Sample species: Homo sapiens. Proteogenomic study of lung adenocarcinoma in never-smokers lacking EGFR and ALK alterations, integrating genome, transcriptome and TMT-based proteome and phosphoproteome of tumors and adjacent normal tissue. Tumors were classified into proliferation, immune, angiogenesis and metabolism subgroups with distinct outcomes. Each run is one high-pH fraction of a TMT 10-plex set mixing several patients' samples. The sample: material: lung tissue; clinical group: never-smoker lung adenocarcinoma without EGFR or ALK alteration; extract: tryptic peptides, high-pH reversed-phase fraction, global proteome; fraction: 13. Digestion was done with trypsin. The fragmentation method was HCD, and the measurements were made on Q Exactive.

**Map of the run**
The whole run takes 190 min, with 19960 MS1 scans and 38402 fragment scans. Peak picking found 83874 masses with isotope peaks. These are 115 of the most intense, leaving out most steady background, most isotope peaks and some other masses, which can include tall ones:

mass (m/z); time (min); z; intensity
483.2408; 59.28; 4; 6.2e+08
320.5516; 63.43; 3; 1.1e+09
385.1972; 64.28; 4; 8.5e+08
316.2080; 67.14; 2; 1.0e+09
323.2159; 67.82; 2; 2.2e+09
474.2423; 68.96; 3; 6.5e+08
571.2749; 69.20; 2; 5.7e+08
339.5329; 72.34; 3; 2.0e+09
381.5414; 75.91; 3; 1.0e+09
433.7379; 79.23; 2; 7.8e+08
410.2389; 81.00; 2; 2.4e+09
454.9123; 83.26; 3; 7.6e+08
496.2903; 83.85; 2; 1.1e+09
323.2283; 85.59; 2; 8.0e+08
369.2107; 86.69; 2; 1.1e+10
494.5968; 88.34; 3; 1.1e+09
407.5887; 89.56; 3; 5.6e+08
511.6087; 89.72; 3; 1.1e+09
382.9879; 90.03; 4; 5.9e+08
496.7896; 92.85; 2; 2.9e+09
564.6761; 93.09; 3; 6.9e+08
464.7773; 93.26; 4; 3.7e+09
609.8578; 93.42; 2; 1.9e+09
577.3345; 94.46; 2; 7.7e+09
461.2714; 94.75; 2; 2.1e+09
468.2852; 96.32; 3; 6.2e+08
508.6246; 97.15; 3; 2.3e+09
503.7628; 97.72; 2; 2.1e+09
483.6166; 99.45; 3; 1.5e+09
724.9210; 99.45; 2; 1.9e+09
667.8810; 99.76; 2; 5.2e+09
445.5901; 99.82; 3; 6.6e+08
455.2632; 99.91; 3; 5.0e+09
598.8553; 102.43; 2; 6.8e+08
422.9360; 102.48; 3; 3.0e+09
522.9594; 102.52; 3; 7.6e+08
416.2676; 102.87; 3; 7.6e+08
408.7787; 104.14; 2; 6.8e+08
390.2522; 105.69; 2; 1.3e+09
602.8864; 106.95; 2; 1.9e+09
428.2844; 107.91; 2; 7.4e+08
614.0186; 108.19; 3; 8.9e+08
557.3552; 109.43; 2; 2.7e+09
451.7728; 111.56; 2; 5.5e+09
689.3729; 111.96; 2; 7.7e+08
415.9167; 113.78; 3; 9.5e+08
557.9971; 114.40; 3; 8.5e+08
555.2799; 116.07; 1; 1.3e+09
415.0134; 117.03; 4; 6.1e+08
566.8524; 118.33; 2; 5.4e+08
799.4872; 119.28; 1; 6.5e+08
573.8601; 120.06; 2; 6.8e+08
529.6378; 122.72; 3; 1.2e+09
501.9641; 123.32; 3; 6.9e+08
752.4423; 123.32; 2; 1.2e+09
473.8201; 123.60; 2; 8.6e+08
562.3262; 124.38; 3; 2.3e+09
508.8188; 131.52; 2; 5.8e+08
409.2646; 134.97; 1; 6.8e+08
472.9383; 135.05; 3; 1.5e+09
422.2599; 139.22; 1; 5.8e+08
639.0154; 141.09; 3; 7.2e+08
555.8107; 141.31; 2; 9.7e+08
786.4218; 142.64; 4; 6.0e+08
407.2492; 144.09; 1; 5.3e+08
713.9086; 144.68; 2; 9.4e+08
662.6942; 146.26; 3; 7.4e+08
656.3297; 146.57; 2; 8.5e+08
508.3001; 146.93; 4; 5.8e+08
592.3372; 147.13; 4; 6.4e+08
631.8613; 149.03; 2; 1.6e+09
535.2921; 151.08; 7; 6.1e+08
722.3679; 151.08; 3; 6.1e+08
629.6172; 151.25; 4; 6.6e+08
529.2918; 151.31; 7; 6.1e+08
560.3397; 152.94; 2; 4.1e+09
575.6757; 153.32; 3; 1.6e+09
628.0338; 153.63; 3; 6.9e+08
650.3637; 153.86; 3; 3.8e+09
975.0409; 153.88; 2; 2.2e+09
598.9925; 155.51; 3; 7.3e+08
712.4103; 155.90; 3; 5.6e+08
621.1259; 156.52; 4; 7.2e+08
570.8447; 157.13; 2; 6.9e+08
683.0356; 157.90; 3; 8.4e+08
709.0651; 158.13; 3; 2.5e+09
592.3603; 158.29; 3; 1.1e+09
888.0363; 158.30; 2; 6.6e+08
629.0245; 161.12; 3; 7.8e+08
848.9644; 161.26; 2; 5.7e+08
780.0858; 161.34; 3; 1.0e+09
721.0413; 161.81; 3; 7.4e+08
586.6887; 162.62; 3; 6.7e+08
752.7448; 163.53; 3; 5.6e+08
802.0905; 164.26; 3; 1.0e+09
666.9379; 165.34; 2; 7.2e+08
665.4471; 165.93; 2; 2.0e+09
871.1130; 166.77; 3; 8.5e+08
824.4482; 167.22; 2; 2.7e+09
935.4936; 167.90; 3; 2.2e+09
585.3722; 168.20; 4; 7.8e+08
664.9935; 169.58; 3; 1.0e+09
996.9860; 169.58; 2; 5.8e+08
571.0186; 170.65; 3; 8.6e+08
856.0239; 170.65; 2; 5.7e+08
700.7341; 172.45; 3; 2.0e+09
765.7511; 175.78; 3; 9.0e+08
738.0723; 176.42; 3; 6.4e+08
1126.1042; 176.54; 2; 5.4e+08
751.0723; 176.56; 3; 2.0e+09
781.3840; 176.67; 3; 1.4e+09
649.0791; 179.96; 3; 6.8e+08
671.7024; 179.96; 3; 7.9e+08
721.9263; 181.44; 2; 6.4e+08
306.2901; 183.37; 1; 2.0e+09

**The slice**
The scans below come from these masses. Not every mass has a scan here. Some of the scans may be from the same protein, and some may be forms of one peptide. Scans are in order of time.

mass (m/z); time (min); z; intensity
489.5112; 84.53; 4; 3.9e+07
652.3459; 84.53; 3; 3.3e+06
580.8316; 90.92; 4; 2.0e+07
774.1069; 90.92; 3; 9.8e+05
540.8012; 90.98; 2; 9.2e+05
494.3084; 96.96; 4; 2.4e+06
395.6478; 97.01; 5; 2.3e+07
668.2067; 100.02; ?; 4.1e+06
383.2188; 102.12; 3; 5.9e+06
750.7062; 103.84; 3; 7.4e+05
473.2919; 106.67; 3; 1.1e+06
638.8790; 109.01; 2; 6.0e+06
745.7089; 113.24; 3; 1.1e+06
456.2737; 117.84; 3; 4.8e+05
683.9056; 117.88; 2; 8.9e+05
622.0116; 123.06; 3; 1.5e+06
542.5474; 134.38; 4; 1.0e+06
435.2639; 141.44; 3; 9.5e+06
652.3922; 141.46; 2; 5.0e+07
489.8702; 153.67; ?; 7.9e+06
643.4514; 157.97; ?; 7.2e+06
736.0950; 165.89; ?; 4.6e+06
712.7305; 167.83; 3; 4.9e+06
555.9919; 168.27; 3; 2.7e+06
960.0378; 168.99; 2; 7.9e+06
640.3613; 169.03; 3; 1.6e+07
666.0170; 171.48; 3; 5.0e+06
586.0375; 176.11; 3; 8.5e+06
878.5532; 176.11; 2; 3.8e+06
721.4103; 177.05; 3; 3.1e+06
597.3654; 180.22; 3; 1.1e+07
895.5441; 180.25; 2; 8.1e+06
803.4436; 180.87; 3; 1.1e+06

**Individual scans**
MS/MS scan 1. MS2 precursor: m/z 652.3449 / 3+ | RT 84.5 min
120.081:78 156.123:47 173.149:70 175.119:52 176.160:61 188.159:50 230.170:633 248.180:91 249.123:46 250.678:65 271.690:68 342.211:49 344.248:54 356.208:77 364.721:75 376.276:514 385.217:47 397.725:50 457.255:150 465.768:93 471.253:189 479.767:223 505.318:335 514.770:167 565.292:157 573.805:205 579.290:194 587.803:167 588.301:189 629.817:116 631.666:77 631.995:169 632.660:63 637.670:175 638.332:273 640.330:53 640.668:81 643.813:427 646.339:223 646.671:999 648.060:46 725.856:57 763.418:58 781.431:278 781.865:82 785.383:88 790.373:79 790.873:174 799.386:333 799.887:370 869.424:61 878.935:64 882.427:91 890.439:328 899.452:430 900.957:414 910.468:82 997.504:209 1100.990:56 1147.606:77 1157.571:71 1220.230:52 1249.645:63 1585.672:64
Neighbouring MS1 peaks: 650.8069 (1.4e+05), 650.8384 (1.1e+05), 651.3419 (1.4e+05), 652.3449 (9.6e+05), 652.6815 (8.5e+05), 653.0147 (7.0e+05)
What it could be:
1. [+229.1629]-RRGETESEEFEK[+229.1629]: 99%
Labelled peaks: 376.28 -> y1 +K[+229.1629], 505.32 -> y2 +E, 781.43 -> y4 +EF, 910.47 -> y5 +E, 997.50 -> y6 +S, 785.38 -> y11²⁺, 271.69 -> b2²⁺ +[+229.1629]-RR, 364.72 -> b4²⁺ +GE, 479.77 -> b6²⁺ +TE, 587.80 -> b8²⁺ +SE, 725.86 -> b10²⁺ +EF, 790.37 -> b11²⁺ +E, 763.42 -> y4-H2O, 356.21 -> b4-NH3²⁺, 471.25 -> b6-NH3²⁺, 514.77 -> b7-NH3²⁺, 1157.57 -> b8-NH3, 579.29 -> b8-NH3²⁺, 643.81 -> b9-NH3²⁺, 781.87 -> b11-NH3²⁺, 646.34 -> prec-H2O³⁺, 646.67 -> prec-NH3³⁺, 120.08 -> F immonium, 230.17 -> tag ion, 588.30 -> b8²⁺ iso1

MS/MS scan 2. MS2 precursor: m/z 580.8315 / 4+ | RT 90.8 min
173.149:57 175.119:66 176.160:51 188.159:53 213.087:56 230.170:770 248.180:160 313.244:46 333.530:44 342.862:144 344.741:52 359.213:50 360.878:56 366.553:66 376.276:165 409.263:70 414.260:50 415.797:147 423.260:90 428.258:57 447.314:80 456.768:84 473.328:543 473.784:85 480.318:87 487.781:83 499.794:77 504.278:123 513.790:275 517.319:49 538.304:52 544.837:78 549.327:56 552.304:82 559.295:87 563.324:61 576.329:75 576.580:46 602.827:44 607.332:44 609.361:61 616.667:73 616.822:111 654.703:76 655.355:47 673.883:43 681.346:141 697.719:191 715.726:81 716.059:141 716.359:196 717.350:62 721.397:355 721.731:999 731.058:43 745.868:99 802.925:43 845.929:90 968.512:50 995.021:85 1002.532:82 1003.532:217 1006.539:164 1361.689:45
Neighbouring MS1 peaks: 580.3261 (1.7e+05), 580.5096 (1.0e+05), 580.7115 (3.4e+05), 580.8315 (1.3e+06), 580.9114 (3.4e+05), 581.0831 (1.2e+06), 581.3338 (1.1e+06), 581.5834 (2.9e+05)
What it could be:
1. [+229.1629]-EK[+229.1629]EEEEEEK[+229.1629]PK[+229.1629]: 99%
Labelled peaks: 376.28 -> y1 +K[+229.1629], 473.33 -> y2 +P, 415.80 -> y3²⁺ +K[+229.1629], 480.32 -> y4²⁺ +E, 544.84 -> y5²⁺ +E, 609.36 -> y6²⁺ +E, 673.88 -> y7²⁺ +E, 802.93 -> y9²⁺ +EE, 654.70 -> y10³⁺ +K[+229.1629], 359.21 -> b1 +[+229.1629]-E, 423.26 -> b3²⁺ +K[+229.1629]E, 487.78 -> b4²⁺ +E, 552.30 -> b5²⁺ +E, 616.82 -> b6²⁺ +E, 1361.69 -> b7 +E, 681.35 -> b7²⁺, 745.87 -> b8²⁺ +E, 616.67 -> b9³⁺ +K[+229.1629], 576.33 -> prec-H2O⁴⁺, 576.58 -> prec-NH3⁴⁺, 230.17 -> tag ion

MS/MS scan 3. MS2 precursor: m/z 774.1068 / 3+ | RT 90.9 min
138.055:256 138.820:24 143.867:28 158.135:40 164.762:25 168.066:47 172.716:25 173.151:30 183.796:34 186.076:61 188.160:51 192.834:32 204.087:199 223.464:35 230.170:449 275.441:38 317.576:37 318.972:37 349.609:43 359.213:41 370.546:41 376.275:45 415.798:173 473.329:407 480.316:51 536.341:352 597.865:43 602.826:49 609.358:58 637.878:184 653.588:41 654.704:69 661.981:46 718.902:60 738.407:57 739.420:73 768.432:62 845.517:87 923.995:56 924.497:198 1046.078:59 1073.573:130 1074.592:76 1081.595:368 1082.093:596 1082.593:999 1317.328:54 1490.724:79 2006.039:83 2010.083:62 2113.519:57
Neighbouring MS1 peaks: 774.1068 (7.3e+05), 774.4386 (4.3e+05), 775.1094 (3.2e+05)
Same neutral mass as scan 2, in a different charge state and at about the same time. Shared peaks include that scan's b1, y1, y2, y3²⁺, y4²⁺, y6²⁺ and y10³⁺.
What it could be:
1. [+229.1629]-EK[+229.1629]EEEEEEK[+229.1629]PK[+229.1629]: 99%
Labelled peaks: 376.28 -> y1 +K[+229.1629], 473.33 -> y2 +P, 415.80 -> y3²⁺ +K[+229.1629], 480.32 -> y4²⁺ +E, 609.36 -> y6²⁺ +EE, 738.41 -> y8²⁺ +EE, 654.70 -> y10³⁺ +K[+229.1629]E, 359.21 -> b1 +[+229.1629]-E, 845.52 -> b3 +K[+229.1629]E, 1490.72 -> b8, 924.50 -> b9²⁺ +K[+229.1629], 768.43 -> prec-NH3³⁺, 230.17 -> tag ion

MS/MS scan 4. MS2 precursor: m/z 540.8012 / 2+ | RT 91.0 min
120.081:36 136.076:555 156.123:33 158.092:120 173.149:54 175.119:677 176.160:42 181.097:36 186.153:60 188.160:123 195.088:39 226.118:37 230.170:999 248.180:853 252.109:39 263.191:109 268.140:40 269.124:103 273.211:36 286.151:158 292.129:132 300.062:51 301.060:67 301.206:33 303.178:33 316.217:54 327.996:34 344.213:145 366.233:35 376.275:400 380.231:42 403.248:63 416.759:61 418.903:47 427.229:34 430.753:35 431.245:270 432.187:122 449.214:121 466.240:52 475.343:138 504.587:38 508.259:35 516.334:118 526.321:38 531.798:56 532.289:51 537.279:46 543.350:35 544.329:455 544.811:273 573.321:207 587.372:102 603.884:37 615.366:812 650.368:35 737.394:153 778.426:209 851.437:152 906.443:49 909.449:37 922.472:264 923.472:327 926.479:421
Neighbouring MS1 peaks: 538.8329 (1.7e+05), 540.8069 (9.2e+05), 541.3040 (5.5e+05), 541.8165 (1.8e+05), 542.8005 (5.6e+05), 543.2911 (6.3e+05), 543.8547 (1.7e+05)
What it could be:
1. [+229.1629]-NSLAYQR: 99%
Labelled peaks: 175.12 -> y1 +R, 303.18 -> y2 +Q, 466.24 -> y3 +Y, 537.28 -> y4 +A, 650.37 -> y5 +L, 737.39 -> y6 +S, 344.21 -> b1 +[+229.1629]-N, 431.25 -> b2 +S, 544.33 -> b3 +L, 615.37 -> b4 +A, 778.43 -> b5 +Y, 158.09 -> y1-NH3, 286.15 -> y2-NH3, 449.21 -> y3-NH3, 526.32 -> b3-H2O, 316.22 -> a1, 403.25 -> a2, 516.33 -> a3, 587.37 -> a4, 531.80 -> prec-H2O²⁺, 532.29 -> prec-NH3²⁺, 292.13 -> internal-YQ, 136.08 -> Y immonium, 230.17 -> tag ion

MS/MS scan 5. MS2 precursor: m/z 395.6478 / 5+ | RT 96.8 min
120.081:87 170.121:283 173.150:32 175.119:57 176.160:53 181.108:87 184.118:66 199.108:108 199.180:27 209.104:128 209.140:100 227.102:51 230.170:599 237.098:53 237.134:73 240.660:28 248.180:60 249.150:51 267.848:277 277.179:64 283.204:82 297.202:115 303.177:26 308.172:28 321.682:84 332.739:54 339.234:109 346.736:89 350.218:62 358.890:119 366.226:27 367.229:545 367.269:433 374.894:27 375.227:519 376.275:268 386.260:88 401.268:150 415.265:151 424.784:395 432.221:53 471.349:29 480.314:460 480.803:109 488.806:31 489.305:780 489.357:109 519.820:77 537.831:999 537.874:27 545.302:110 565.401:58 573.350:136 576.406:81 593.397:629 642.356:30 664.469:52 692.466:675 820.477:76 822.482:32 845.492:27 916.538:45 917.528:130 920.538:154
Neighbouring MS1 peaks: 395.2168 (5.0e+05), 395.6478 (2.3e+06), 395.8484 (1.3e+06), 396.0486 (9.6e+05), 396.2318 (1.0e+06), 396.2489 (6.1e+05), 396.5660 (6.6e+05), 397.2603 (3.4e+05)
What it could be:
1. [+229.1629]-HLLVHAPEDK[+229.1629]K[+229.1629]: 99%
Labelled peaks: 376.28 -> y1 +K[+229.1629], 367.27 -> y2²⁺ +K[+229.1629], 424.78 -> y3²⁺ +D, 489.31 -> y4²⁺ +E, 537.83 -> y5²⁺ +P, 358.89 -> y5³⁺, 573.35 -> y6²⁺ +A, 367.23 -> b1 +[+229.1629]-H, 184.12 -> b1²⁺, 480.31 -> b2 +L, 240.66 -> b2²⁺, 593.40 -> b3 +L, 297.20 -> b3²⁺, 692.47 -> b4 +V, 346.74 -> b4²⁺, 415.27 -> b5²⁺ +H, 277.18 -> b5³⁺, 339.23 -> a1, 565.40 -> a3, 664.47 -> a4, 181.11 -> internal-HA-CO, 199.11 -> internal-PE-CO, 209.10 -> internal-HA, 209.14 -> internal-VH-CO, 227.10 -> internal-PE, 237.13 -> internal-VH, 308.17 -> internal-VHA, 350.22 -> internal-LVH, 230.17 -> tag ion

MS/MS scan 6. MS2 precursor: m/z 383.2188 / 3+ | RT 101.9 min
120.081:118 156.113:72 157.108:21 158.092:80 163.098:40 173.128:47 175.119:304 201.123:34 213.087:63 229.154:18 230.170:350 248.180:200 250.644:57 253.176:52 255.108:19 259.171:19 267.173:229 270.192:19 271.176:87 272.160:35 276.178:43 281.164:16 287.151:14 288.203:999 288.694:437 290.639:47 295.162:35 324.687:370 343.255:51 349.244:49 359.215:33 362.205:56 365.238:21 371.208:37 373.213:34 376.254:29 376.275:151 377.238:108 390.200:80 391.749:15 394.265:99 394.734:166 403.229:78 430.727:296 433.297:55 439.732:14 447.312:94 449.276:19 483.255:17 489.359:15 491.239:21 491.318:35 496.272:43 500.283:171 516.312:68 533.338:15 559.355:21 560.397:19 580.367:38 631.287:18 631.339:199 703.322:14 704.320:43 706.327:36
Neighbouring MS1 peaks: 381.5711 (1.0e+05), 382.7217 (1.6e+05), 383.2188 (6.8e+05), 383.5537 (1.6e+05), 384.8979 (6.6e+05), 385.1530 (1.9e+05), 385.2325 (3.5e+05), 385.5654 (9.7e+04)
What it could be:
1. [+229.1629]-FRDPDLR: 99%
Labelled peaks: 175.12 -> y1 +R, 288.20 -> y2 +L, 403.23 -> y3 +D, 500.28 -> y4 +P, 250.64 -> y4²⁺, 377.24 -> b1 +[+229.1629]-F, 533.34 -> b2 +R, 267.17 -> b2²⁺, 324.69 -> b3²⁺ +D, 373.21 -> b4²⁺ +P, 430.73 -> b5²⁺ +D, 157.11 -> y1-H2O, 158.09 -> y1-NH3, 270.19 -> y2-H2O, 271.18 -> y2-NH3, 483.26 -> y4-NH3, 516.31 -> b2-NH3, 631.34 -> b3-NH3, 349.24 -> a1, 213.09 -> internal-DP, 120.08 -> F immonium, 230.17 -> tag ion

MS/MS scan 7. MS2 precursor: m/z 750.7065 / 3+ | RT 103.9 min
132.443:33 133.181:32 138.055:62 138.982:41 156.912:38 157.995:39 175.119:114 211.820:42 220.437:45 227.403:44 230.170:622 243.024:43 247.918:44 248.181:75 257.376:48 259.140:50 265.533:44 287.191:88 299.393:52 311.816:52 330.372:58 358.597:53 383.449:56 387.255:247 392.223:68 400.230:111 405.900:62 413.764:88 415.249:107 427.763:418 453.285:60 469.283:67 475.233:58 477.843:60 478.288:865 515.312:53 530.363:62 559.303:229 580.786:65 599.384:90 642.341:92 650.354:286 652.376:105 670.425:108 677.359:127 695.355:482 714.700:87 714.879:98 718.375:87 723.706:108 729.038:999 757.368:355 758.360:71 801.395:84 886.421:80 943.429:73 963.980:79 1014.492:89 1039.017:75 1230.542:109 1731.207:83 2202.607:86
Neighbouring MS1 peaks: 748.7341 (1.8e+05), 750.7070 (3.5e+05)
What it could be:
1. [+229.1629]-GQGSM[+15.9949]DEGTADERAPLIRT with an M+1 precursor: 99%
Labelled peaks: 599.38 -> y5, 670.43 -> y6 +A, 413.76 -> y7²⁺ +R, 478.29 -> y8²⁺ +E, 650.35 -> y12²⁺, 714.88 -> y13²⁺ +E, 287.19 -> b1 +[+229.1629]-G, 415.25 -> b2 +Q, 559.30 -> b4 +GS, 259.14 -> y2-NH3, 469.28 -> y8-H2O²⁺, 642.34 -> b5-CH4SO, 757.37 -> b6-CH4SO, 943.43 -> b8-CH4SO, 1230.54 -> b11-CH4SO, 387.26 -> a2, 729.04 -> prec-CH4SO³⁺, 230.17 -> tag ion

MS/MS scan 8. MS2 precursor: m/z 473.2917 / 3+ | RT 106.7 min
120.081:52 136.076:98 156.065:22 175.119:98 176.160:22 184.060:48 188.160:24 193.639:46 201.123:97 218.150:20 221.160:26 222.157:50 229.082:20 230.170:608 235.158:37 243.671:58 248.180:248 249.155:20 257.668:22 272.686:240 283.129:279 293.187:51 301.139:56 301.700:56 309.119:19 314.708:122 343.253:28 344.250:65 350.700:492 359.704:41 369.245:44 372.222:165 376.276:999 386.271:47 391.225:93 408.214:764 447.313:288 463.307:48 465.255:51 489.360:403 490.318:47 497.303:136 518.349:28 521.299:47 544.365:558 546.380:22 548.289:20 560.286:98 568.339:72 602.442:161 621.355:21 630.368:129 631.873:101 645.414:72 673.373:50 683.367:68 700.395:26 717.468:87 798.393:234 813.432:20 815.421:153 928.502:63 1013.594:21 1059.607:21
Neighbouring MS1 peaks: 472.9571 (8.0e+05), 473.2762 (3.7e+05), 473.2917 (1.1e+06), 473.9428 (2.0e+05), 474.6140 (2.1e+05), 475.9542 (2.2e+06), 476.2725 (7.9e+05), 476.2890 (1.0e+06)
What it could be:
1. [+229.1629]-RQADDLLK[+229.1629] with an M+1 precursor: 99%
Labelled peaks: 376.28 -> y1 +K[+229.1629], 489.36 -> y2 +L, 602.44 -> y3 +L, 717.47 -> y4 +D, 386.27 -> b1 +[+229.1629]-R, 193.64 -> b1²⁺, 257.67 -> b2²⁺ +Q, 293.19 -> b3²⁺ +A, 700.40 -> b4 +D, 350.70 -> b4²⁺, 815.42 -> b5 +D, 408.21 -> b5²⁺, 928.50 -> b6 +L, 521.30 -> b7²⁺ +L, 497.30 -> b2-NH3, 249.16 -> b2-NH3²⁺, 568.34 -> b3-NH3, 683.37 -> b4-NH3, 798.39 -> b5-NH3, 230.17 -> tag ion

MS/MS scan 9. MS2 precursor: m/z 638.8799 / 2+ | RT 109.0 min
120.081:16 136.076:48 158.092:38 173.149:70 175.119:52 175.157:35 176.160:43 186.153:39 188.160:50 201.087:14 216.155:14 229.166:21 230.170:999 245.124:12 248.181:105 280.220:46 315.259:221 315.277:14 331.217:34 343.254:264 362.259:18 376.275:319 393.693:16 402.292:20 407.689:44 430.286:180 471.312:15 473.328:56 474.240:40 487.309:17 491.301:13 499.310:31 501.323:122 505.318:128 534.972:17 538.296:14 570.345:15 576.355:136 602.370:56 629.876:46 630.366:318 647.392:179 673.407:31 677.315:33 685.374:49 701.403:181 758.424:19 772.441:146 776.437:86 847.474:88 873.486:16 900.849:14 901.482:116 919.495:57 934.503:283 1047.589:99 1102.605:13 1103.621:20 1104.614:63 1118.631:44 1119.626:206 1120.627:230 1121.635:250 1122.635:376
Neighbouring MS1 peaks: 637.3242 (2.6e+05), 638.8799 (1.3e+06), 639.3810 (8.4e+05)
What it could be:
1. [+229.1629]-LSAEAAEK[+229.1629]: 99%
Labelled peaks: 376.28 -> y1 +K[+229.1629], 505.32 -> y2 +E, 576.36 -> y3 +A, 647.39 -> y4 +A, 776.44 -> y5 +E, 847.47 -> y6 +A, 934.50 -> y7 +S, 343.25 -> b1 +[+229.1629]-L, 430.29 -> b2 +S, 501.32 -> b3 +A, 630.37 -> b4 +E, 701.40 -> b5 +A, 772.44 -> b6 +A, 901.48 -> b7 +E, 487.31 -> y2-H2O, 758.42 -> y5-H2O, 315.26 -> a1, 402.29 -> a2, 473.33 -> a3, 602.37 -> a4, 673.41 -> a5, 873.49 -> a7, 629.88 -> prec-H2O²⁺, 201.09 -> internal-AE, 230.17 -> tag ion

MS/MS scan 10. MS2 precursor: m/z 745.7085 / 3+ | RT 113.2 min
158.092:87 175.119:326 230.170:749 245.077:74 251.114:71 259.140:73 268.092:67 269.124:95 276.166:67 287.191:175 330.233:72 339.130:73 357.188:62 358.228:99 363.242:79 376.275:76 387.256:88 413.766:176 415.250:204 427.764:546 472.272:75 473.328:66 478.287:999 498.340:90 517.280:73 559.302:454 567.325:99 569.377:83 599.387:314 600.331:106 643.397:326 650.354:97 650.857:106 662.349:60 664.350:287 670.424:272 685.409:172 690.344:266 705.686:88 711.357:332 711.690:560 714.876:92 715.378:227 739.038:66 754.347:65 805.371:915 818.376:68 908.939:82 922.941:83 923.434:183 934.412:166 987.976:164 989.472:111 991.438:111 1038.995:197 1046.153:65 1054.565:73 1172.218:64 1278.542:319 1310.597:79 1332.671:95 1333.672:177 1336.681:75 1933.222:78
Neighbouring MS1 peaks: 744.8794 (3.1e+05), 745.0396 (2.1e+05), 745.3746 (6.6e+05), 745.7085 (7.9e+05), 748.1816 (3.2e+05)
What it could be:
1. [+229.1629]-GQGSMDEGTADERAPLIRT with an M+2 precursor: 99%
Labelled peaks: 276.17 -> y2 +RT, 599.39 -> y5 +PLI, 670.42 -> y6 +A, 413.77 -> y7²⁺ +R, 478.29 -> y8²⁺ +E, 650.35 -> y12²⁺, 714.88 -> y13²⁺ +E, 287.19 -> b1 +[+229.1629]-G, 415.25 -> b2 +Q, 472.27 -> b3 +G, 559.30 -> b4 +S, 690.34 -> b5 +M, 805.37 -> b6 +D, 934.41 -> b7 +E, 991.44 -> b8 +G, 1278.54 -> b11 +TAD, 922.94 -> b16²⁺, 259.14 -> y2-NH3, 387.26 -> a2, 662.35 -> a5, 739.04 -> prec-H2O³⁺, 245.08 -> internal-DE, 357.19 -> internal-ERA, 230.17 -> tag ion, 650.86 -> y12²⁺ iso1, 715.38 -> y13²⁺ iso1, 923.43 -> b16²⁺ iso1

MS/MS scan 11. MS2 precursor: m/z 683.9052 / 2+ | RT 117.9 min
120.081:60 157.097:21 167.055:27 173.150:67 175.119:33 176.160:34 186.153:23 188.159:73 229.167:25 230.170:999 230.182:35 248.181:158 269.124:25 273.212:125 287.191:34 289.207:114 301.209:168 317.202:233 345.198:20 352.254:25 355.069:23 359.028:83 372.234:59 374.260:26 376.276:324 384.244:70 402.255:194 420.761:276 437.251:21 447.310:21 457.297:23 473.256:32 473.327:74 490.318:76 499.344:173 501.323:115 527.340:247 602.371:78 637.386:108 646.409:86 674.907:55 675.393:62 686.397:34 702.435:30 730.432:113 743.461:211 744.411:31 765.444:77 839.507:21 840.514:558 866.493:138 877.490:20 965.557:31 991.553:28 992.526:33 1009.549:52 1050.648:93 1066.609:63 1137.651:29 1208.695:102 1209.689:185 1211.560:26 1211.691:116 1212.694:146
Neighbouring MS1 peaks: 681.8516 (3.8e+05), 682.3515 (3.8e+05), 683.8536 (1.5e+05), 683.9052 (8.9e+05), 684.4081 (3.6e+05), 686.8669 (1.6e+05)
What it could be:
1. [+229.1629]-ATVTQFNK[+229.1629]: 99%
Labelled peaks: 376.28 -> y1 +K[+229.1629], 490.32 -> y2 +N, 637.39 -> y3 +F, 765.44 -> y4 +Q, 866.49 -> y5 +T, 965.56 -> y6 +V, 1066.61 -> y7 +T, 301.21 -> b1 +[+229.1629]-A, 402.26 -> b2 +T, 501.32 -> b3 +V, 602.37 -> b4 +T, 730.43 -> b5 +Q, 877.49 -> b6 +F, 384.24 -> b2-H2O, 273.21 -> a1, 374.26 -> a2, 473.33 -> a3, 702.44 -> a5, 674.91 -> prec-H2O²⁺, 675.39 -> prec-NH3²⁺, 120.08 -> F immonium, 230.17 -> tag ion

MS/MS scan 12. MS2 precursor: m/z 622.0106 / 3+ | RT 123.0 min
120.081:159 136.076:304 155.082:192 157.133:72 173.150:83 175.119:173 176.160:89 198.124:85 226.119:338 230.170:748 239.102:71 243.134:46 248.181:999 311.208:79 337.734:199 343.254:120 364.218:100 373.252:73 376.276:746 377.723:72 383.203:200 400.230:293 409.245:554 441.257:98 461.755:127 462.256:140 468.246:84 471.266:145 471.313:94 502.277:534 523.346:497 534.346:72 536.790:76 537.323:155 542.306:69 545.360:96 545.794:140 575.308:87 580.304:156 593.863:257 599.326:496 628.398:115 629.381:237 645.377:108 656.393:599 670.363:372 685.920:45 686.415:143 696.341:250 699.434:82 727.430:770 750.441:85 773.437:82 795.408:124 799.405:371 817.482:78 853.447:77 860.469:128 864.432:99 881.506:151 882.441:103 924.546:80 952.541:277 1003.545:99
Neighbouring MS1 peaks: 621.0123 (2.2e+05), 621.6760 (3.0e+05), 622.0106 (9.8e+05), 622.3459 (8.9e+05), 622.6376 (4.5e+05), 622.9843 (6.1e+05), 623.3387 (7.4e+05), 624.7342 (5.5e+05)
What it could be:
1. [+229.1629]-LQGQAPGALEAGAAPAGR: 99%
Labelled peaks: 175.12 -> y1 +R, 400.23 -> y4 +PAG, 471.27 -> y5 +A, 542.31 -> y6 +A, 599.33 -> y7 +G, 670.36 -> y8 +A, 799.41 -> y9 +E, 343.25 -> b1 +[+229.1629]-L, 471.31 -> b2 +Q, 656.39 -> b4 +GQ, 727.43 -> b5 +A, 881.51 -> b7 +PG, 952.54 -> b8 +A, 383.20 -> y4-NH3, 628.40 -> a4, 699.43 -> a5, 924.55 -> a8, 226.12 -> internal-APG, 468.25 -> internal-PGALE, 230.17 -> tag ion

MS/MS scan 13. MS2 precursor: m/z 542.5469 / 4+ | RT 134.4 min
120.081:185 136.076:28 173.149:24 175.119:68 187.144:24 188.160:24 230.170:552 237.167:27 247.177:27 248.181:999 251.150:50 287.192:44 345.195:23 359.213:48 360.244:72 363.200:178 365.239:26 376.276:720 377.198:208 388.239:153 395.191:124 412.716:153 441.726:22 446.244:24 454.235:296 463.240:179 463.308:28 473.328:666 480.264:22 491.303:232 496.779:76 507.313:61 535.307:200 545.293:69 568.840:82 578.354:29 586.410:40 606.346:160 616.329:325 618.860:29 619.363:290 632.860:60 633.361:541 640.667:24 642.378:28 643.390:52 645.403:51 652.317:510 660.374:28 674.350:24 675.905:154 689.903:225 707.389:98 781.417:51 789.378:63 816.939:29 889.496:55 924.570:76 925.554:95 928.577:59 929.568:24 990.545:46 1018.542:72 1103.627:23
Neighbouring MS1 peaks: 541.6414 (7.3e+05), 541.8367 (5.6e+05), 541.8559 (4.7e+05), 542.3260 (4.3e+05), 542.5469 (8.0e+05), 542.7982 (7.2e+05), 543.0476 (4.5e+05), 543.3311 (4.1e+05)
What it could be: no peptide assigned

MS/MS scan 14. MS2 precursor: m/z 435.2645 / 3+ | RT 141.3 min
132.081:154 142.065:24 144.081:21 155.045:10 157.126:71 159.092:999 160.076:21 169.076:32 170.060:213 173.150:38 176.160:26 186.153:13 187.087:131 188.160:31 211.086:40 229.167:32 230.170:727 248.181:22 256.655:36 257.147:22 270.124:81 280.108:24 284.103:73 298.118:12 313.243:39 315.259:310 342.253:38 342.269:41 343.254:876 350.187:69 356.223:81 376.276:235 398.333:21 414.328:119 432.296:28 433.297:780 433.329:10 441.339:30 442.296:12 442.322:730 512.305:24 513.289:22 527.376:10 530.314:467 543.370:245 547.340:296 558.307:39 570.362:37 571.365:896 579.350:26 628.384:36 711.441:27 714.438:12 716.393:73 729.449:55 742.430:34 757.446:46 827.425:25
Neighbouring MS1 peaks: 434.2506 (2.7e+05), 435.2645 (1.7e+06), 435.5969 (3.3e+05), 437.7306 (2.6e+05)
What it could be:
1. [+229.1629]-IVEWNGK[+229.1629]: 99%
Labelled peaks: 376.28 -> y1 +K[+229.1629], 433.30 -> y2 +G, 547.34 -> y3 +N, 343.25 -> b1 +[+229.1629]-I, 442.32 -> b2 +V, 571.37 -> b3 +E, 757.45 -> b4 +W, 530.31 -> y3-NH3, 716.39 -> y4-NH3, 315.26 -> a1, 414.33 -> a2, 543.37 -> a3, 729.45 -> a4, 159.09 -> W immonium, 230.17 -> tag ion

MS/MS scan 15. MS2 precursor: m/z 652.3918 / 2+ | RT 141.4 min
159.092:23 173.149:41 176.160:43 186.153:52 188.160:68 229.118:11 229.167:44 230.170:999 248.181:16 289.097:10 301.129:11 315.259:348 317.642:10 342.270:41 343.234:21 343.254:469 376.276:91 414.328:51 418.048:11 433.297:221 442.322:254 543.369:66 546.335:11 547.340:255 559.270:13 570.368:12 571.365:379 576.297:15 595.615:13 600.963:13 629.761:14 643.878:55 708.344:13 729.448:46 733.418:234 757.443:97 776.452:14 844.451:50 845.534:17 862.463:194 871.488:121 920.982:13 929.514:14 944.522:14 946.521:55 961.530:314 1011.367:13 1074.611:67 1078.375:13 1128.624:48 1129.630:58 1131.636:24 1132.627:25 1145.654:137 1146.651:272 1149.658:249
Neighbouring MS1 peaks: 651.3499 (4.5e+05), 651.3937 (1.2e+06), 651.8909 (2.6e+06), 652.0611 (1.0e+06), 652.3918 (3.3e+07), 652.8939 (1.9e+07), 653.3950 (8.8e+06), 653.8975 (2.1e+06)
The same neutral mass as scan 14, in a different charge state and at about the same time. Recurring here: that scan's b1, b2, b3, b4, y1, y2 and y3.
What it could be:
1. [+229.1629]-IVEWNGK[+229.1629]: 99%
Labelled peaks: 376.28 -> y1 +K[+229.1629], 433.30 -> y2 +G, 547.34 -> y3 +N, 733.42 -> y4 +W, 862.46 -> y5 +E, 961.53 -> y6 +V, 343.25 -> b1 +[+229.1629]-I, 442.32 -> b2 +V, 571.37 -> b3 +E, 757.44 -> b4 +W, 871.49 -> b5 +N, 844.45 -> y5-H2O, 315.26 -> a1, 414.33 -> a2, 543.37 -> a3, 729.45 -> a4, 643.88 -> prec-NH3²⁺, 229.12 -> internal-VE, 301.13 -> internal-WN, 159.09 -> W immonium, 230.17 -> tag ion

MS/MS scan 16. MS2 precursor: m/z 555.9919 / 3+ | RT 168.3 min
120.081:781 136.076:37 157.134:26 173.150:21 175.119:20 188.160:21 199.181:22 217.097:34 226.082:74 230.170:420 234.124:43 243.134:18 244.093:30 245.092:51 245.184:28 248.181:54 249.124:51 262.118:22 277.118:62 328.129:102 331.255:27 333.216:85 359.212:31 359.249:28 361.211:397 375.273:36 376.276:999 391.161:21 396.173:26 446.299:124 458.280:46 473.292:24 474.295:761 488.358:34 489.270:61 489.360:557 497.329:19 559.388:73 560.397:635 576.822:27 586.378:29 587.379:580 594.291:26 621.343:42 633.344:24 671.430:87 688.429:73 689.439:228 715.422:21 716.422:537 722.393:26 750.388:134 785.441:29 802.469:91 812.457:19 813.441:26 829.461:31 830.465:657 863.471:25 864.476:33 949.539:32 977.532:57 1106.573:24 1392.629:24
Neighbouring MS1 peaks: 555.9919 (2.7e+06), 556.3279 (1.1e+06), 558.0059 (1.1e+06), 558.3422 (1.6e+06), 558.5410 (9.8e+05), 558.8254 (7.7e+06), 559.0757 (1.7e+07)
What it could be:
1. [+229.1629]-MIIENFEALK[+229.1629]: 99%
Labelled peaks: 376.28 -> y1 +K[+229.1629], 489.36 -> y2 +L, 245.18 -> y2²⁺, 560.40 -> y3 +A, 689.44 -> y4 +E, 361.21 -> b1 +[+229.1629]-M, 474.30 -> b2 +I, 587.38 -> b3 +I, 716.42 -> b4 +E, 830.47 -> b5 +N, 977.53 -> b6 +F, 1106.57 -> b7 +E, 359.25 -> y1-NH3, 671.43 -> y4-H2O, 812.46 -> b5-H2O, 813.44 -> b5-NH3, 333.22 -> a1, 446.30 -> a2, 559.39 -> a3, 688.43 -> a4, 802.47 -> a5, 949.54 -> a6, 226.08 -> internal-EN-H2O, 234.12 -> internal-NF-CO, 243.13 -> internal-IE, 244.09 -> internal-EN, 249.12 -> internal-FE-CO, 262.12 -> internal-NF, 277.12 -> internal-FE, 391.16 -> internal-ENF, 120.08 -> F immonium, 230.17 -> tag ion

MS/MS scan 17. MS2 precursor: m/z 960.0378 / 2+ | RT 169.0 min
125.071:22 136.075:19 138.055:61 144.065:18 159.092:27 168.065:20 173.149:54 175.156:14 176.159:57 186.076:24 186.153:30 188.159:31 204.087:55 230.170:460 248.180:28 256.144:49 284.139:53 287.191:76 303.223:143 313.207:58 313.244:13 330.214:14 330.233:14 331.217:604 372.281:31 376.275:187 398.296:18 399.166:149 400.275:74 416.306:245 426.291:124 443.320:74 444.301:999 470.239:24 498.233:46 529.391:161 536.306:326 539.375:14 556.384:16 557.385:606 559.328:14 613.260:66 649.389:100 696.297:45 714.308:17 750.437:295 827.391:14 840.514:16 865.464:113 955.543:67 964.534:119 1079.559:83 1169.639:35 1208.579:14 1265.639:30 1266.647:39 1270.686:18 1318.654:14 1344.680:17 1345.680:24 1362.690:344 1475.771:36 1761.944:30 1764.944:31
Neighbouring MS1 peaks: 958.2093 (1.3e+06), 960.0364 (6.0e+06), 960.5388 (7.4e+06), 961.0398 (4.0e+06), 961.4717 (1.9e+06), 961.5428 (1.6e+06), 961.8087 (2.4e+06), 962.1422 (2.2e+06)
What it could be:
1. [+229.1629]-TIIPWDVDTIC[+57.0215]K[+229.1629]: 99%
Labelled peaks: 376.28 -> y1 +K[+229.1629], 536.31 -> y2 +C[+57.0215], 649.39 -> y3 +I, 750.44 -> y4 +T, 865.46 -> y5 +D, 964.53 -> y6 +V, 1079.56 -> y7 +D, 1265.64 -> y8 +W, 1362.69 -> y9 +P, 1475.77 -> y10 +I, 331.22 -> b1 +[+229.1629]-T, 444.30 -> b2 +I, 557.39 -> b3 +I, 840.51 -> b5 +PW, 955.54 -> b6 +D, 1169.64 -> b8 +VD, 1270.69 -> b9 +T, 1344.68 -> y9-H2O, 426.29 -> b2-H2O, 539.38 -> b3-H2O, 303.22 -> a1, 416.31 -> a2, 529.39 -> a3, 256.14 -> internal-PW-CO, 284.14 -> internal-PW, 399.17 -> internal-PWD, 498.23 -> internal-PWDV, 613.26 -> internal-PWDVD, 714.31 -> internal-PWDVDT, 159.09 -> W immonium, 230.17 -> tag ion, 1266.65 -> y8 iso1, 1345.68 -> y9-H2O iso1

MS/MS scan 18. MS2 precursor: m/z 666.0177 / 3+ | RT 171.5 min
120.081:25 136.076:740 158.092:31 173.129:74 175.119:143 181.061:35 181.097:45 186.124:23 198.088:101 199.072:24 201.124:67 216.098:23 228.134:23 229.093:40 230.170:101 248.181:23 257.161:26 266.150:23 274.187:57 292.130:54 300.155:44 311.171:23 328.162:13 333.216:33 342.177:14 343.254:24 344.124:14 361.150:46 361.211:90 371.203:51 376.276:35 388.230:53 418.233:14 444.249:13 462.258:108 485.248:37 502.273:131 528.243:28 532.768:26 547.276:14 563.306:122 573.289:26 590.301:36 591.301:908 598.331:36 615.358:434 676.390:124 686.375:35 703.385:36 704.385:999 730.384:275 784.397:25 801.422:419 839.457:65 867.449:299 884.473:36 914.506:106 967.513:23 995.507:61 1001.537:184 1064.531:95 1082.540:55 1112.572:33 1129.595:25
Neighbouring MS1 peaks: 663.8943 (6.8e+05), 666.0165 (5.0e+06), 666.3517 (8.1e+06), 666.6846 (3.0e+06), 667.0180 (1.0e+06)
What it could be:
1. [+229.1629]-MTELYQSLADLNNVR: 99%
Labelled peaks: 175.12 -> y1 +R, 274.19 -> y2 +V, 388.23 -> y3 +N, 502.27 -> y4 +N, 615.36 -> y5 +L, 730.38 -> y6 +D, 801.42 -> y7 +A, 914.51 -> y8 +L, 1001.54 -> y9 +S, 1129.60 -> y10 +Q, 361.21 -> b1 +[+229.1629]-M, 462.26 -> b2 +T, 591.30 -> b3 +E, 704.39 -> b4 +L, 867.45 -> b5 +Y, 995.51 -> b6 +Q, 1082.54 -> b7 +S, 158.09 -> y1-NH3, 257.16 -> y2-NH3, 371.20 -> y3-NH3, 485.25 -> y4-NH3, 598.33 -> y5-NH3, 784.40 -> y7-NH3, 1112.57 -> y10-NH3, 444.25 -> b2-H2O, 573.29 -> b3-H2O, 686.38 -> b4-H2O, 1064.53 -> b7-H2O, 333.22 -> a1, 563.31 -> a3, 676.39 -> a4, 839.46 -> a5, 967.51 -> a6, 173.13 -> internal-SL-CO, 198.09 -> internal-QS-H2O, 201.12 -> internal-SL, 216.10 -> internal-QS, 228.13 -> internal-LN, 229.09 -> internal-NN, 292.13 -> internal-YQ, 300.16 -> internal-LAD, 328.16 -> internal-NNV, 342.18 -> internal-LNN, 136.08 -> Y immonium, 230.17 -> tag ion

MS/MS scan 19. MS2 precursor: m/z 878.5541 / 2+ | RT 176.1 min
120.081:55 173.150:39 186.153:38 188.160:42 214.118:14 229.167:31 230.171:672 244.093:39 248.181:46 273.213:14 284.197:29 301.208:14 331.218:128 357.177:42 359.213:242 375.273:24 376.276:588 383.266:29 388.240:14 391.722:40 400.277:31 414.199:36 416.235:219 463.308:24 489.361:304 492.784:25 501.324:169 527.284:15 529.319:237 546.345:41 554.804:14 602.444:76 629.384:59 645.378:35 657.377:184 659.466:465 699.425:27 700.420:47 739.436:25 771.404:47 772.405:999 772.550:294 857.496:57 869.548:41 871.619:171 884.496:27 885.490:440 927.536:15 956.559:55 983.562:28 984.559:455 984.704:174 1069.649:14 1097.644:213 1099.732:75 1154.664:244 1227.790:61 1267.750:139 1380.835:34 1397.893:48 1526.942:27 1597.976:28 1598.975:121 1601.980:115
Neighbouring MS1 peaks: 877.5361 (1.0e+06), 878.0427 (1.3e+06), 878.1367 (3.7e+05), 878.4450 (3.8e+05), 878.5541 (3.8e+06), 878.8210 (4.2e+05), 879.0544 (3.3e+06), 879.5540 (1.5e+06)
What it could be:
1. [+229.1629]-EGLQDIVIGIIK[+229.1629]: 99%
Labelled peaks: 376.28 -> y1 +K[+229.1629], 489.36 -> y2 +I, 602.44 -> y3 +I, 659.47 -> y4 +G, 772.55 -> y5 +I, 871.62 -> y6 +V, 984.70 -> y7 +I, 1099.73 -> y8 +D, 1227.79 -> y9 +Q, 1397.89 -> y11 +GL, 359.21 -> b1 +[+229.1629]-E, 416.24 -> b2 +G, 529.32 -> b3 +L, 657.38 -> b4 +Q, 772.41 -> b5 +D, 885.49 -> b6 +I, 984.56 -> b7 +V, 1097.64 -> b8 +I, 1154.66 -> b9 +G, 1267.75 -> b10 +I, 1380.84 -> b11 +I, 331.22 -> a1, 388.24 -> a2, 501.32 -> a3, 629.38 -> a4, 857.50 -> a6, 956.56 -> a7, 1069.65 -> a8, 869.55 -> prec-H2O²⁺, 244.09 -> internal-QD, 284.20 -> internal-IGI, 357.18 -> internal-LQD, 383.27 -> internal-IVIG, 414.20 -> internal-GLQD, 230.17 -> tag ion

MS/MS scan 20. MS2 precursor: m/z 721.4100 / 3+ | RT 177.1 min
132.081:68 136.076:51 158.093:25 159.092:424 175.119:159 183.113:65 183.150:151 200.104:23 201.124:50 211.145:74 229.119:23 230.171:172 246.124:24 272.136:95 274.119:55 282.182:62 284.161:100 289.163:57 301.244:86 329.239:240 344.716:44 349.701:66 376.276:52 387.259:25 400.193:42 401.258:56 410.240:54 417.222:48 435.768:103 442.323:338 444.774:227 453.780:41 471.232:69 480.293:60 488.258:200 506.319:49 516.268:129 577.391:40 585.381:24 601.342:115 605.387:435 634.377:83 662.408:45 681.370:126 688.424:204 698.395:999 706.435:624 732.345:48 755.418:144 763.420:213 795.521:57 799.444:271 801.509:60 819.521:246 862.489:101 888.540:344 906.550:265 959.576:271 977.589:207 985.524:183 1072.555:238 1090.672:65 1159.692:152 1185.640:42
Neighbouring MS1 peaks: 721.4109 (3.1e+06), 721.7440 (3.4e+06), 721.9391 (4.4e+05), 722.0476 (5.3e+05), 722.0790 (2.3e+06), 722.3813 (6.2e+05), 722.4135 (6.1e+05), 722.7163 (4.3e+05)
What it could be:
1. [+229.1629]-VIYTLSALSWTPIAQNR: 99%
Labelled peaks: 175.12 -> y1 +R, 289.16 -> y2 +N, 417.22 -> y3 +Q, 488.26 -> y4 +A, 601.34 -> y5 +I, 698.40 -> y6 +P, 349.70 -> y6²⁺, 799.44 -> y7 +T, 985.52 -> y8 +W, 1072.56 -> y9 +S, 1185.64 -> y10 +L, 329.24 -> b1 +[+229.1629]-V, 442.32 -> b2 +I, 605.39 -> b3 +Y, 706.44 -> b4 +T, 819.52 -> b5 +L, 906.55 -> b6 +S, 977.59 -> b7 +A, 1090.67 -> b8 +L, 158.09 -> y1-NH3, 272.14 -> y2-NH3, 400.19 -> y3-NH3, 471.23 -> y4-NH3, 681.37 -> y6-NH3, 688.42 -> b4-H2O, 801.51 -> b5-H2O, 888.54 -> b6-H2O, 959.58 -> b7-H2O, 1159.69 -> b9-H2O, 301.24 -> a1, 577.39 -> a3, 183.11 -> internal-LS-H2O, 183.15 -> internal-PI-CO, 200.10 -> internal-AQ, 201.12 -> internal-LS, 211.15 -> internal-PI, 246.12 -> internal-SW-CO, 274.12 -> internal-SW, 282.18 -> internal-PIA, 410.24 -> internal-PIAQ, 136.08 -> Y immonium, 159.09 -> W immonium, 230.17 -> tag ion

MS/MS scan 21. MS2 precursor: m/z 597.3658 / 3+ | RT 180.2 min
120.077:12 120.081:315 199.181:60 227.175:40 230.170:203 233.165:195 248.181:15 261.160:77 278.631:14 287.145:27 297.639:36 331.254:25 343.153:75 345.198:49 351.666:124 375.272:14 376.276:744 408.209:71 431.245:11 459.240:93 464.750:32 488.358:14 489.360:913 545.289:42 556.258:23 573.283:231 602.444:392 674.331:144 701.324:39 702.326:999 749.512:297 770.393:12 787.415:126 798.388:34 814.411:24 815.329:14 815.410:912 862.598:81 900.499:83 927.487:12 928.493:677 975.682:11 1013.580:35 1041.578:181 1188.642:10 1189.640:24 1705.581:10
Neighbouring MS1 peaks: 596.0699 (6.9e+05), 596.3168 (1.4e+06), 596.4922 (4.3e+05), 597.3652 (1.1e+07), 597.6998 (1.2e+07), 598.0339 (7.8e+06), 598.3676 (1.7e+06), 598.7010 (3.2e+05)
What it could be:
1. [+229.1629]-DNNELLLFILK[+229.1629]: 99%
Labelled peaks: 376.28 -> y1 +K[+229.1629], 489.36 -> y2 +L, 602.44 -> y3 +I, 749.51 -> y4 +F, 862.60 -> y5 +L, 975.68 -> y6 +L, 345.20 -> b1 +[+229.1629]-D, 459.24 -> b2 +N, 573.28 -> b3 +N, 702.33 -> b4 +E, 815.41 -> b5 +L, 928.49 -> b6 +L, 1041.58 -> b7 +L, 1188.64 -> b8 +F, 556.26 -> b3-NH3, 798.39 -> b5-NH3, 431.25 -> a2, 545.29 -> a3, 674.33 -> a4, 787.42 -> a5, 900.50 -> a6, 1013.58 -> a7, 199.18 -> internal-LL-CO, 227.18 -> internal-LL, 233.17 -> internal-LF-CO, 261.16 -> internal-LF, 120.08 -> F immonium, 230.17 -> tag ion

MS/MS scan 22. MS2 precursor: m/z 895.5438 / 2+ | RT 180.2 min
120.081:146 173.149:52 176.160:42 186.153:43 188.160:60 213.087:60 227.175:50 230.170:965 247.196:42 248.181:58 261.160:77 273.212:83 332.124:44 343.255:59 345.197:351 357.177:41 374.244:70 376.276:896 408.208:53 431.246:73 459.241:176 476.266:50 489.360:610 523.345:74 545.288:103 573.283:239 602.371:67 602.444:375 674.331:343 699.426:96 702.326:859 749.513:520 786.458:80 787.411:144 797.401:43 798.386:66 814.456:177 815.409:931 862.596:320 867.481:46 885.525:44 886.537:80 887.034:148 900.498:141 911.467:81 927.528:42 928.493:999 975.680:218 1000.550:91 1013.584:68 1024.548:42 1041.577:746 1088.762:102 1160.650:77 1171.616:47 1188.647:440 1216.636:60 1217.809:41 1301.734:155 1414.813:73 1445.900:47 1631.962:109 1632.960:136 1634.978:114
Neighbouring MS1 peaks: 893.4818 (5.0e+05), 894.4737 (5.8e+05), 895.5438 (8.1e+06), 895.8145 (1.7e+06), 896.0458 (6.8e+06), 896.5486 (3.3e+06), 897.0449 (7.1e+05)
Same neutral mass as scan 21, in a different charge state and at about the same time. Shared peaks include scan 21's b7, b8, y1, y2, y3, y4, y5 and y6.
What it could be:
1. [+229.1629]-DNNELLLFILK[+229.1629]: 99%
Labelled peaks: 376.28 -> y1 +K[+229.1629], 489.36 -> y2 +L, 602.44 -> y3 +I, 749.51 -> y4 +F, 862.60 -> y5 +L, 975.68 -> y6 +L, 1088.76 -> y7 +L, 1217.81 -> y8 +E, 1445.90 -> y10 +NN, 345.20 -> b1 +[+229.1629]-D, 459.24 -> b2 +N, 573.28 -> b3 +N, 702.33 -> b4 +E, 815.41 -> b5 +L, 928.49 -> b6 +L, 1041.58 -> b7 +L, 1188.65 -> b8 +F, 1301.73 -> b9 +I, 1414.81 -> b10 +L, 797.40 -> b5-H2O, 798.39 -> b5-NH3, 911.47 -> b6-NH3, 1024.55 -> b7-NH3, 1171.62 -> b8-NH3, 431.25 -> a2, 545.29 -> a3, 674.33 -> a4, 787.41 -> a5, 900.50 -> a6, 1013.58 -> a7, 1160.65 -> a8, 886.54 -> prec-H2O²⁺, 887.03 -> prec-NH3²⁺, 227.18 -> internal-LL, 261.16 -> internal-LF, 357.18 -> internal-NEL, 374.24 -> internal-LLF, 120.08 -> F immonium, 230.17 -> tag ion

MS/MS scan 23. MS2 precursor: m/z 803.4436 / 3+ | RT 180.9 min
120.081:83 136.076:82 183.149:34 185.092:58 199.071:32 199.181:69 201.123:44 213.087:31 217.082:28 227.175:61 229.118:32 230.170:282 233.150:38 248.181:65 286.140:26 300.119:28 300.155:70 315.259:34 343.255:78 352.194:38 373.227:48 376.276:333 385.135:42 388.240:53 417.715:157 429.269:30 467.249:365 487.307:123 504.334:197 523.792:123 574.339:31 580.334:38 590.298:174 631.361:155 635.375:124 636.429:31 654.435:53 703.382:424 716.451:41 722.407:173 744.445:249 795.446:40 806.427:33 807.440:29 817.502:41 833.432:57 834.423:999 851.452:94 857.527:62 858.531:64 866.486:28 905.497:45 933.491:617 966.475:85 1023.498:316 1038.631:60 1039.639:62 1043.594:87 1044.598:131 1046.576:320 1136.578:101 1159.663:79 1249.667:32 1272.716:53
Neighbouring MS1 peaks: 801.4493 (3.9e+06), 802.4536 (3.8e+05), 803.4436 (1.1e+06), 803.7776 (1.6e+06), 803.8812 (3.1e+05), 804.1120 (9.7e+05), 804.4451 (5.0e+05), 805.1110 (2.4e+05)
What it could be:
1. [+229.1629]-TGSDLMVLLLLGDESMQK[+229.1629]: 99%
Labelled peaks: 376.28 -> y1 +K[+229.1629], 504.33 -> y2 +Q, 635.38 -> y3 +M, 722.41 -> y4 +S, 851.45 -> y5 +E, 966.48 -> y6 +D, 1023.50 -> y7 +G, 1136.58 -> y8 +L, 1249.67 -> y9 +L, 388.24 -> b2 +[+229.1629]-TG, 590.30 -> b4 +SD, 703.38 -> b5 +L, 834.42 -> b6 +M, 933.49 -> b7 +V, 1046.58 -> b8 +L, 1159.66 -> b9 +L, 487.31 -> y2-NH3, 833.43 -> y5-H2O, 417.72 -> y5-NH3²⁺, 806.43 -> a6, 905.50 -> a7, 199.07 -> internal-ES-H2O, 199.18 -> internal-LL-CO, 201.12 -> internal-DL-CO, 217.08 -> internal-ES, 227.18 -> internal-LL, 229.12 -> internal-DL, 286.14 -> internal-LGD, 230.17 -> tag ion

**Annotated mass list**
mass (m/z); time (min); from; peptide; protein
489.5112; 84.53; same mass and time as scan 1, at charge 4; [+229.1629]-RRGETESEEFEK[+229.1629]; CALD1
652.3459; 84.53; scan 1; [+229.1629]-RRGETESEEFEK[+229.1629]; CALD1
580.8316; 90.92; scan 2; [+229.1629]-EK[+229.1629]EEEEEEK[+229.1629]PK[+229.1629]; CALD1
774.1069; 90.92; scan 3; [+229.1629]-EK[+229.1629]EEEEEEK[+229.1629]PK[+229.1629]; CALD1
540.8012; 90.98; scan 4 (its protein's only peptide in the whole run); [+229.1629]-NSLAYQR; CWC22 (rests on one peptide)
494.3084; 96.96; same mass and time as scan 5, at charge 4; [+229.1629]-HLLVHAPEDK[+229.1629]K[+229.1629]; ACLY
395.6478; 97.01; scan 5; [+229.1629]-HLLVHAPEDK[+229.1629]K[+229.1629]; ACLY
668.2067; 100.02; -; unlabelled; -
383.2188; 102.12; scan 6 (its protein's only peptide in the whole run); [+229.1629]-FRDPDLR; RBFOX1 (or a close relative) (rests on one peptide)
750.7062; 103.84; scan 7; [+229.1629]-GQGSM[+15.9949]DEGTADERAPLIRT with an M+1 precursor; SCARB2
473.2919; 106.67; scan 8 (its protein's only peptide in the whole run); [+229.1629]-RQADDLLK[+229.1629] with an M+1 precursor; DMD (rests on one peptide)
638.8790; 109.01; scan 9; [+229.1629]-LSAEAAEK[+229.1629]; MCM5
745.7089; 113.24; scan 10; [+229.1629]-GQGSMDEGTADERAPLIRT with an M+2 precursor; SCARB2
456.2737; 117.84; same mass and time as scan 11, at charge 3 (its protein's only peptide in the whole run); [+229.1629]-ATVTQFNK[+229.1629]; RGL2 (rests on one peptide)
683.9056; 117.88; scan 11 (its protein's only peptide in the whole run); [+229.1629]-ATVTQFNK[+229.1629]; RGL2 (rests on one peptide)
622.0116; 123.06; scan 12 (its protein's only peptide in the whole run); [+229.1629]-LQGQAPGALEAGAAPAGR; ZGPAT (rests on one peptide)
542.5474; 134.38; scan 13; unlabelled; -
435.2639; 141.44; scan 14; [+229.1629]-IVEWNGK[+229.1629]; SCARB2
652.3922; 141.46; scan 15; [+229.1629]-IVEWNGK[+229.1629]; SCARB2
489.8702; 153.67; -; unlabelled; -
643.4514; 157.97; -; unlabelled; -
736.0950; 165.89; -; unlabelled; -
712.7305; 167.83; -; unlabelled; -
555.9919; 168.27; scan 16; [+229.1629]-MIIENFEALK[+229.1629]; RBM26
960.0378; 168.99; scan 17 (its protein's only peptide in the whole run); [+229.1629]-TIIPWDVDTIC[+57.0215]K[+229.1629]; BCKDHB (rests on one peptide)
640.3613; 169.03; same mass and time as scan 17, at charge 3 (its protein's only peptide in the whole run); [+229.1629]-TIIPWDVDTIC[+57.0215]K[+229.1629]; BCKDHB (rests on one peptide)
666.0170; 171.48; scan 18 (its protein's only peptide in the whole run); [+229.1629]-MTELYQSLADLNNVR; DMD (rests on one peptide)
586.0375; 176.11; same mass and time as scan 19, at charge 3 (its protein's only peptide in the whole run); [+229.1629]-EGLQDIVIGIIK[+229.1629]; GUCY1B1 (rests on one peptide)
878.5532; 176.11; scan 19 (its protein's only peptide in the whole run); [+229.1629]-EGLQDIVIGIIK[+229.1629]; GUCY1B1 (rests on one peptide)
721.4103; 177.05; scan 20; [+229.1629]-VIYTLSALSWTPIAQNR; VAV1
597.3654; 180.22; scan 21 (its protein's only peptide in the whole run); [+229.1629]-DNNELLLFILK[+229.1629]; MCM2 (rests on one peptide)
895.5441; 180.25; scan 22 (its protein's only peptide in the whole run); [+229.1629]-DNNELLLFILK[+229.1629]; MCM2 (rests on one peptide)
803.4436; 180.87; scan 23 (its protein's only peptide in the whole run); [+229.1629]-TGSDLMVLLLLGDESMQK[+229.1629]; RAP1GDS1 (rests on one peptide)

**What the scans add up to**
- Scans 1, 2 and 3: 2 peptides of Caldesmon (CALD1, Q05682). These scans cover residues 189-199 and 542-553 of its 793 residues.
- Scans 7, 10, 14 and 15: 2 peptides of Lysosome membrane protein 2 (SCARB2, Q14108). These scans cover residues 228-234 and 460-478 of its 478 residues.
- Scans 8 and 18: 2 peptides of Dystrophin (DMD, P11532). These scans cover residues 1884-1891 and 3088-3102 of its 3685 residues.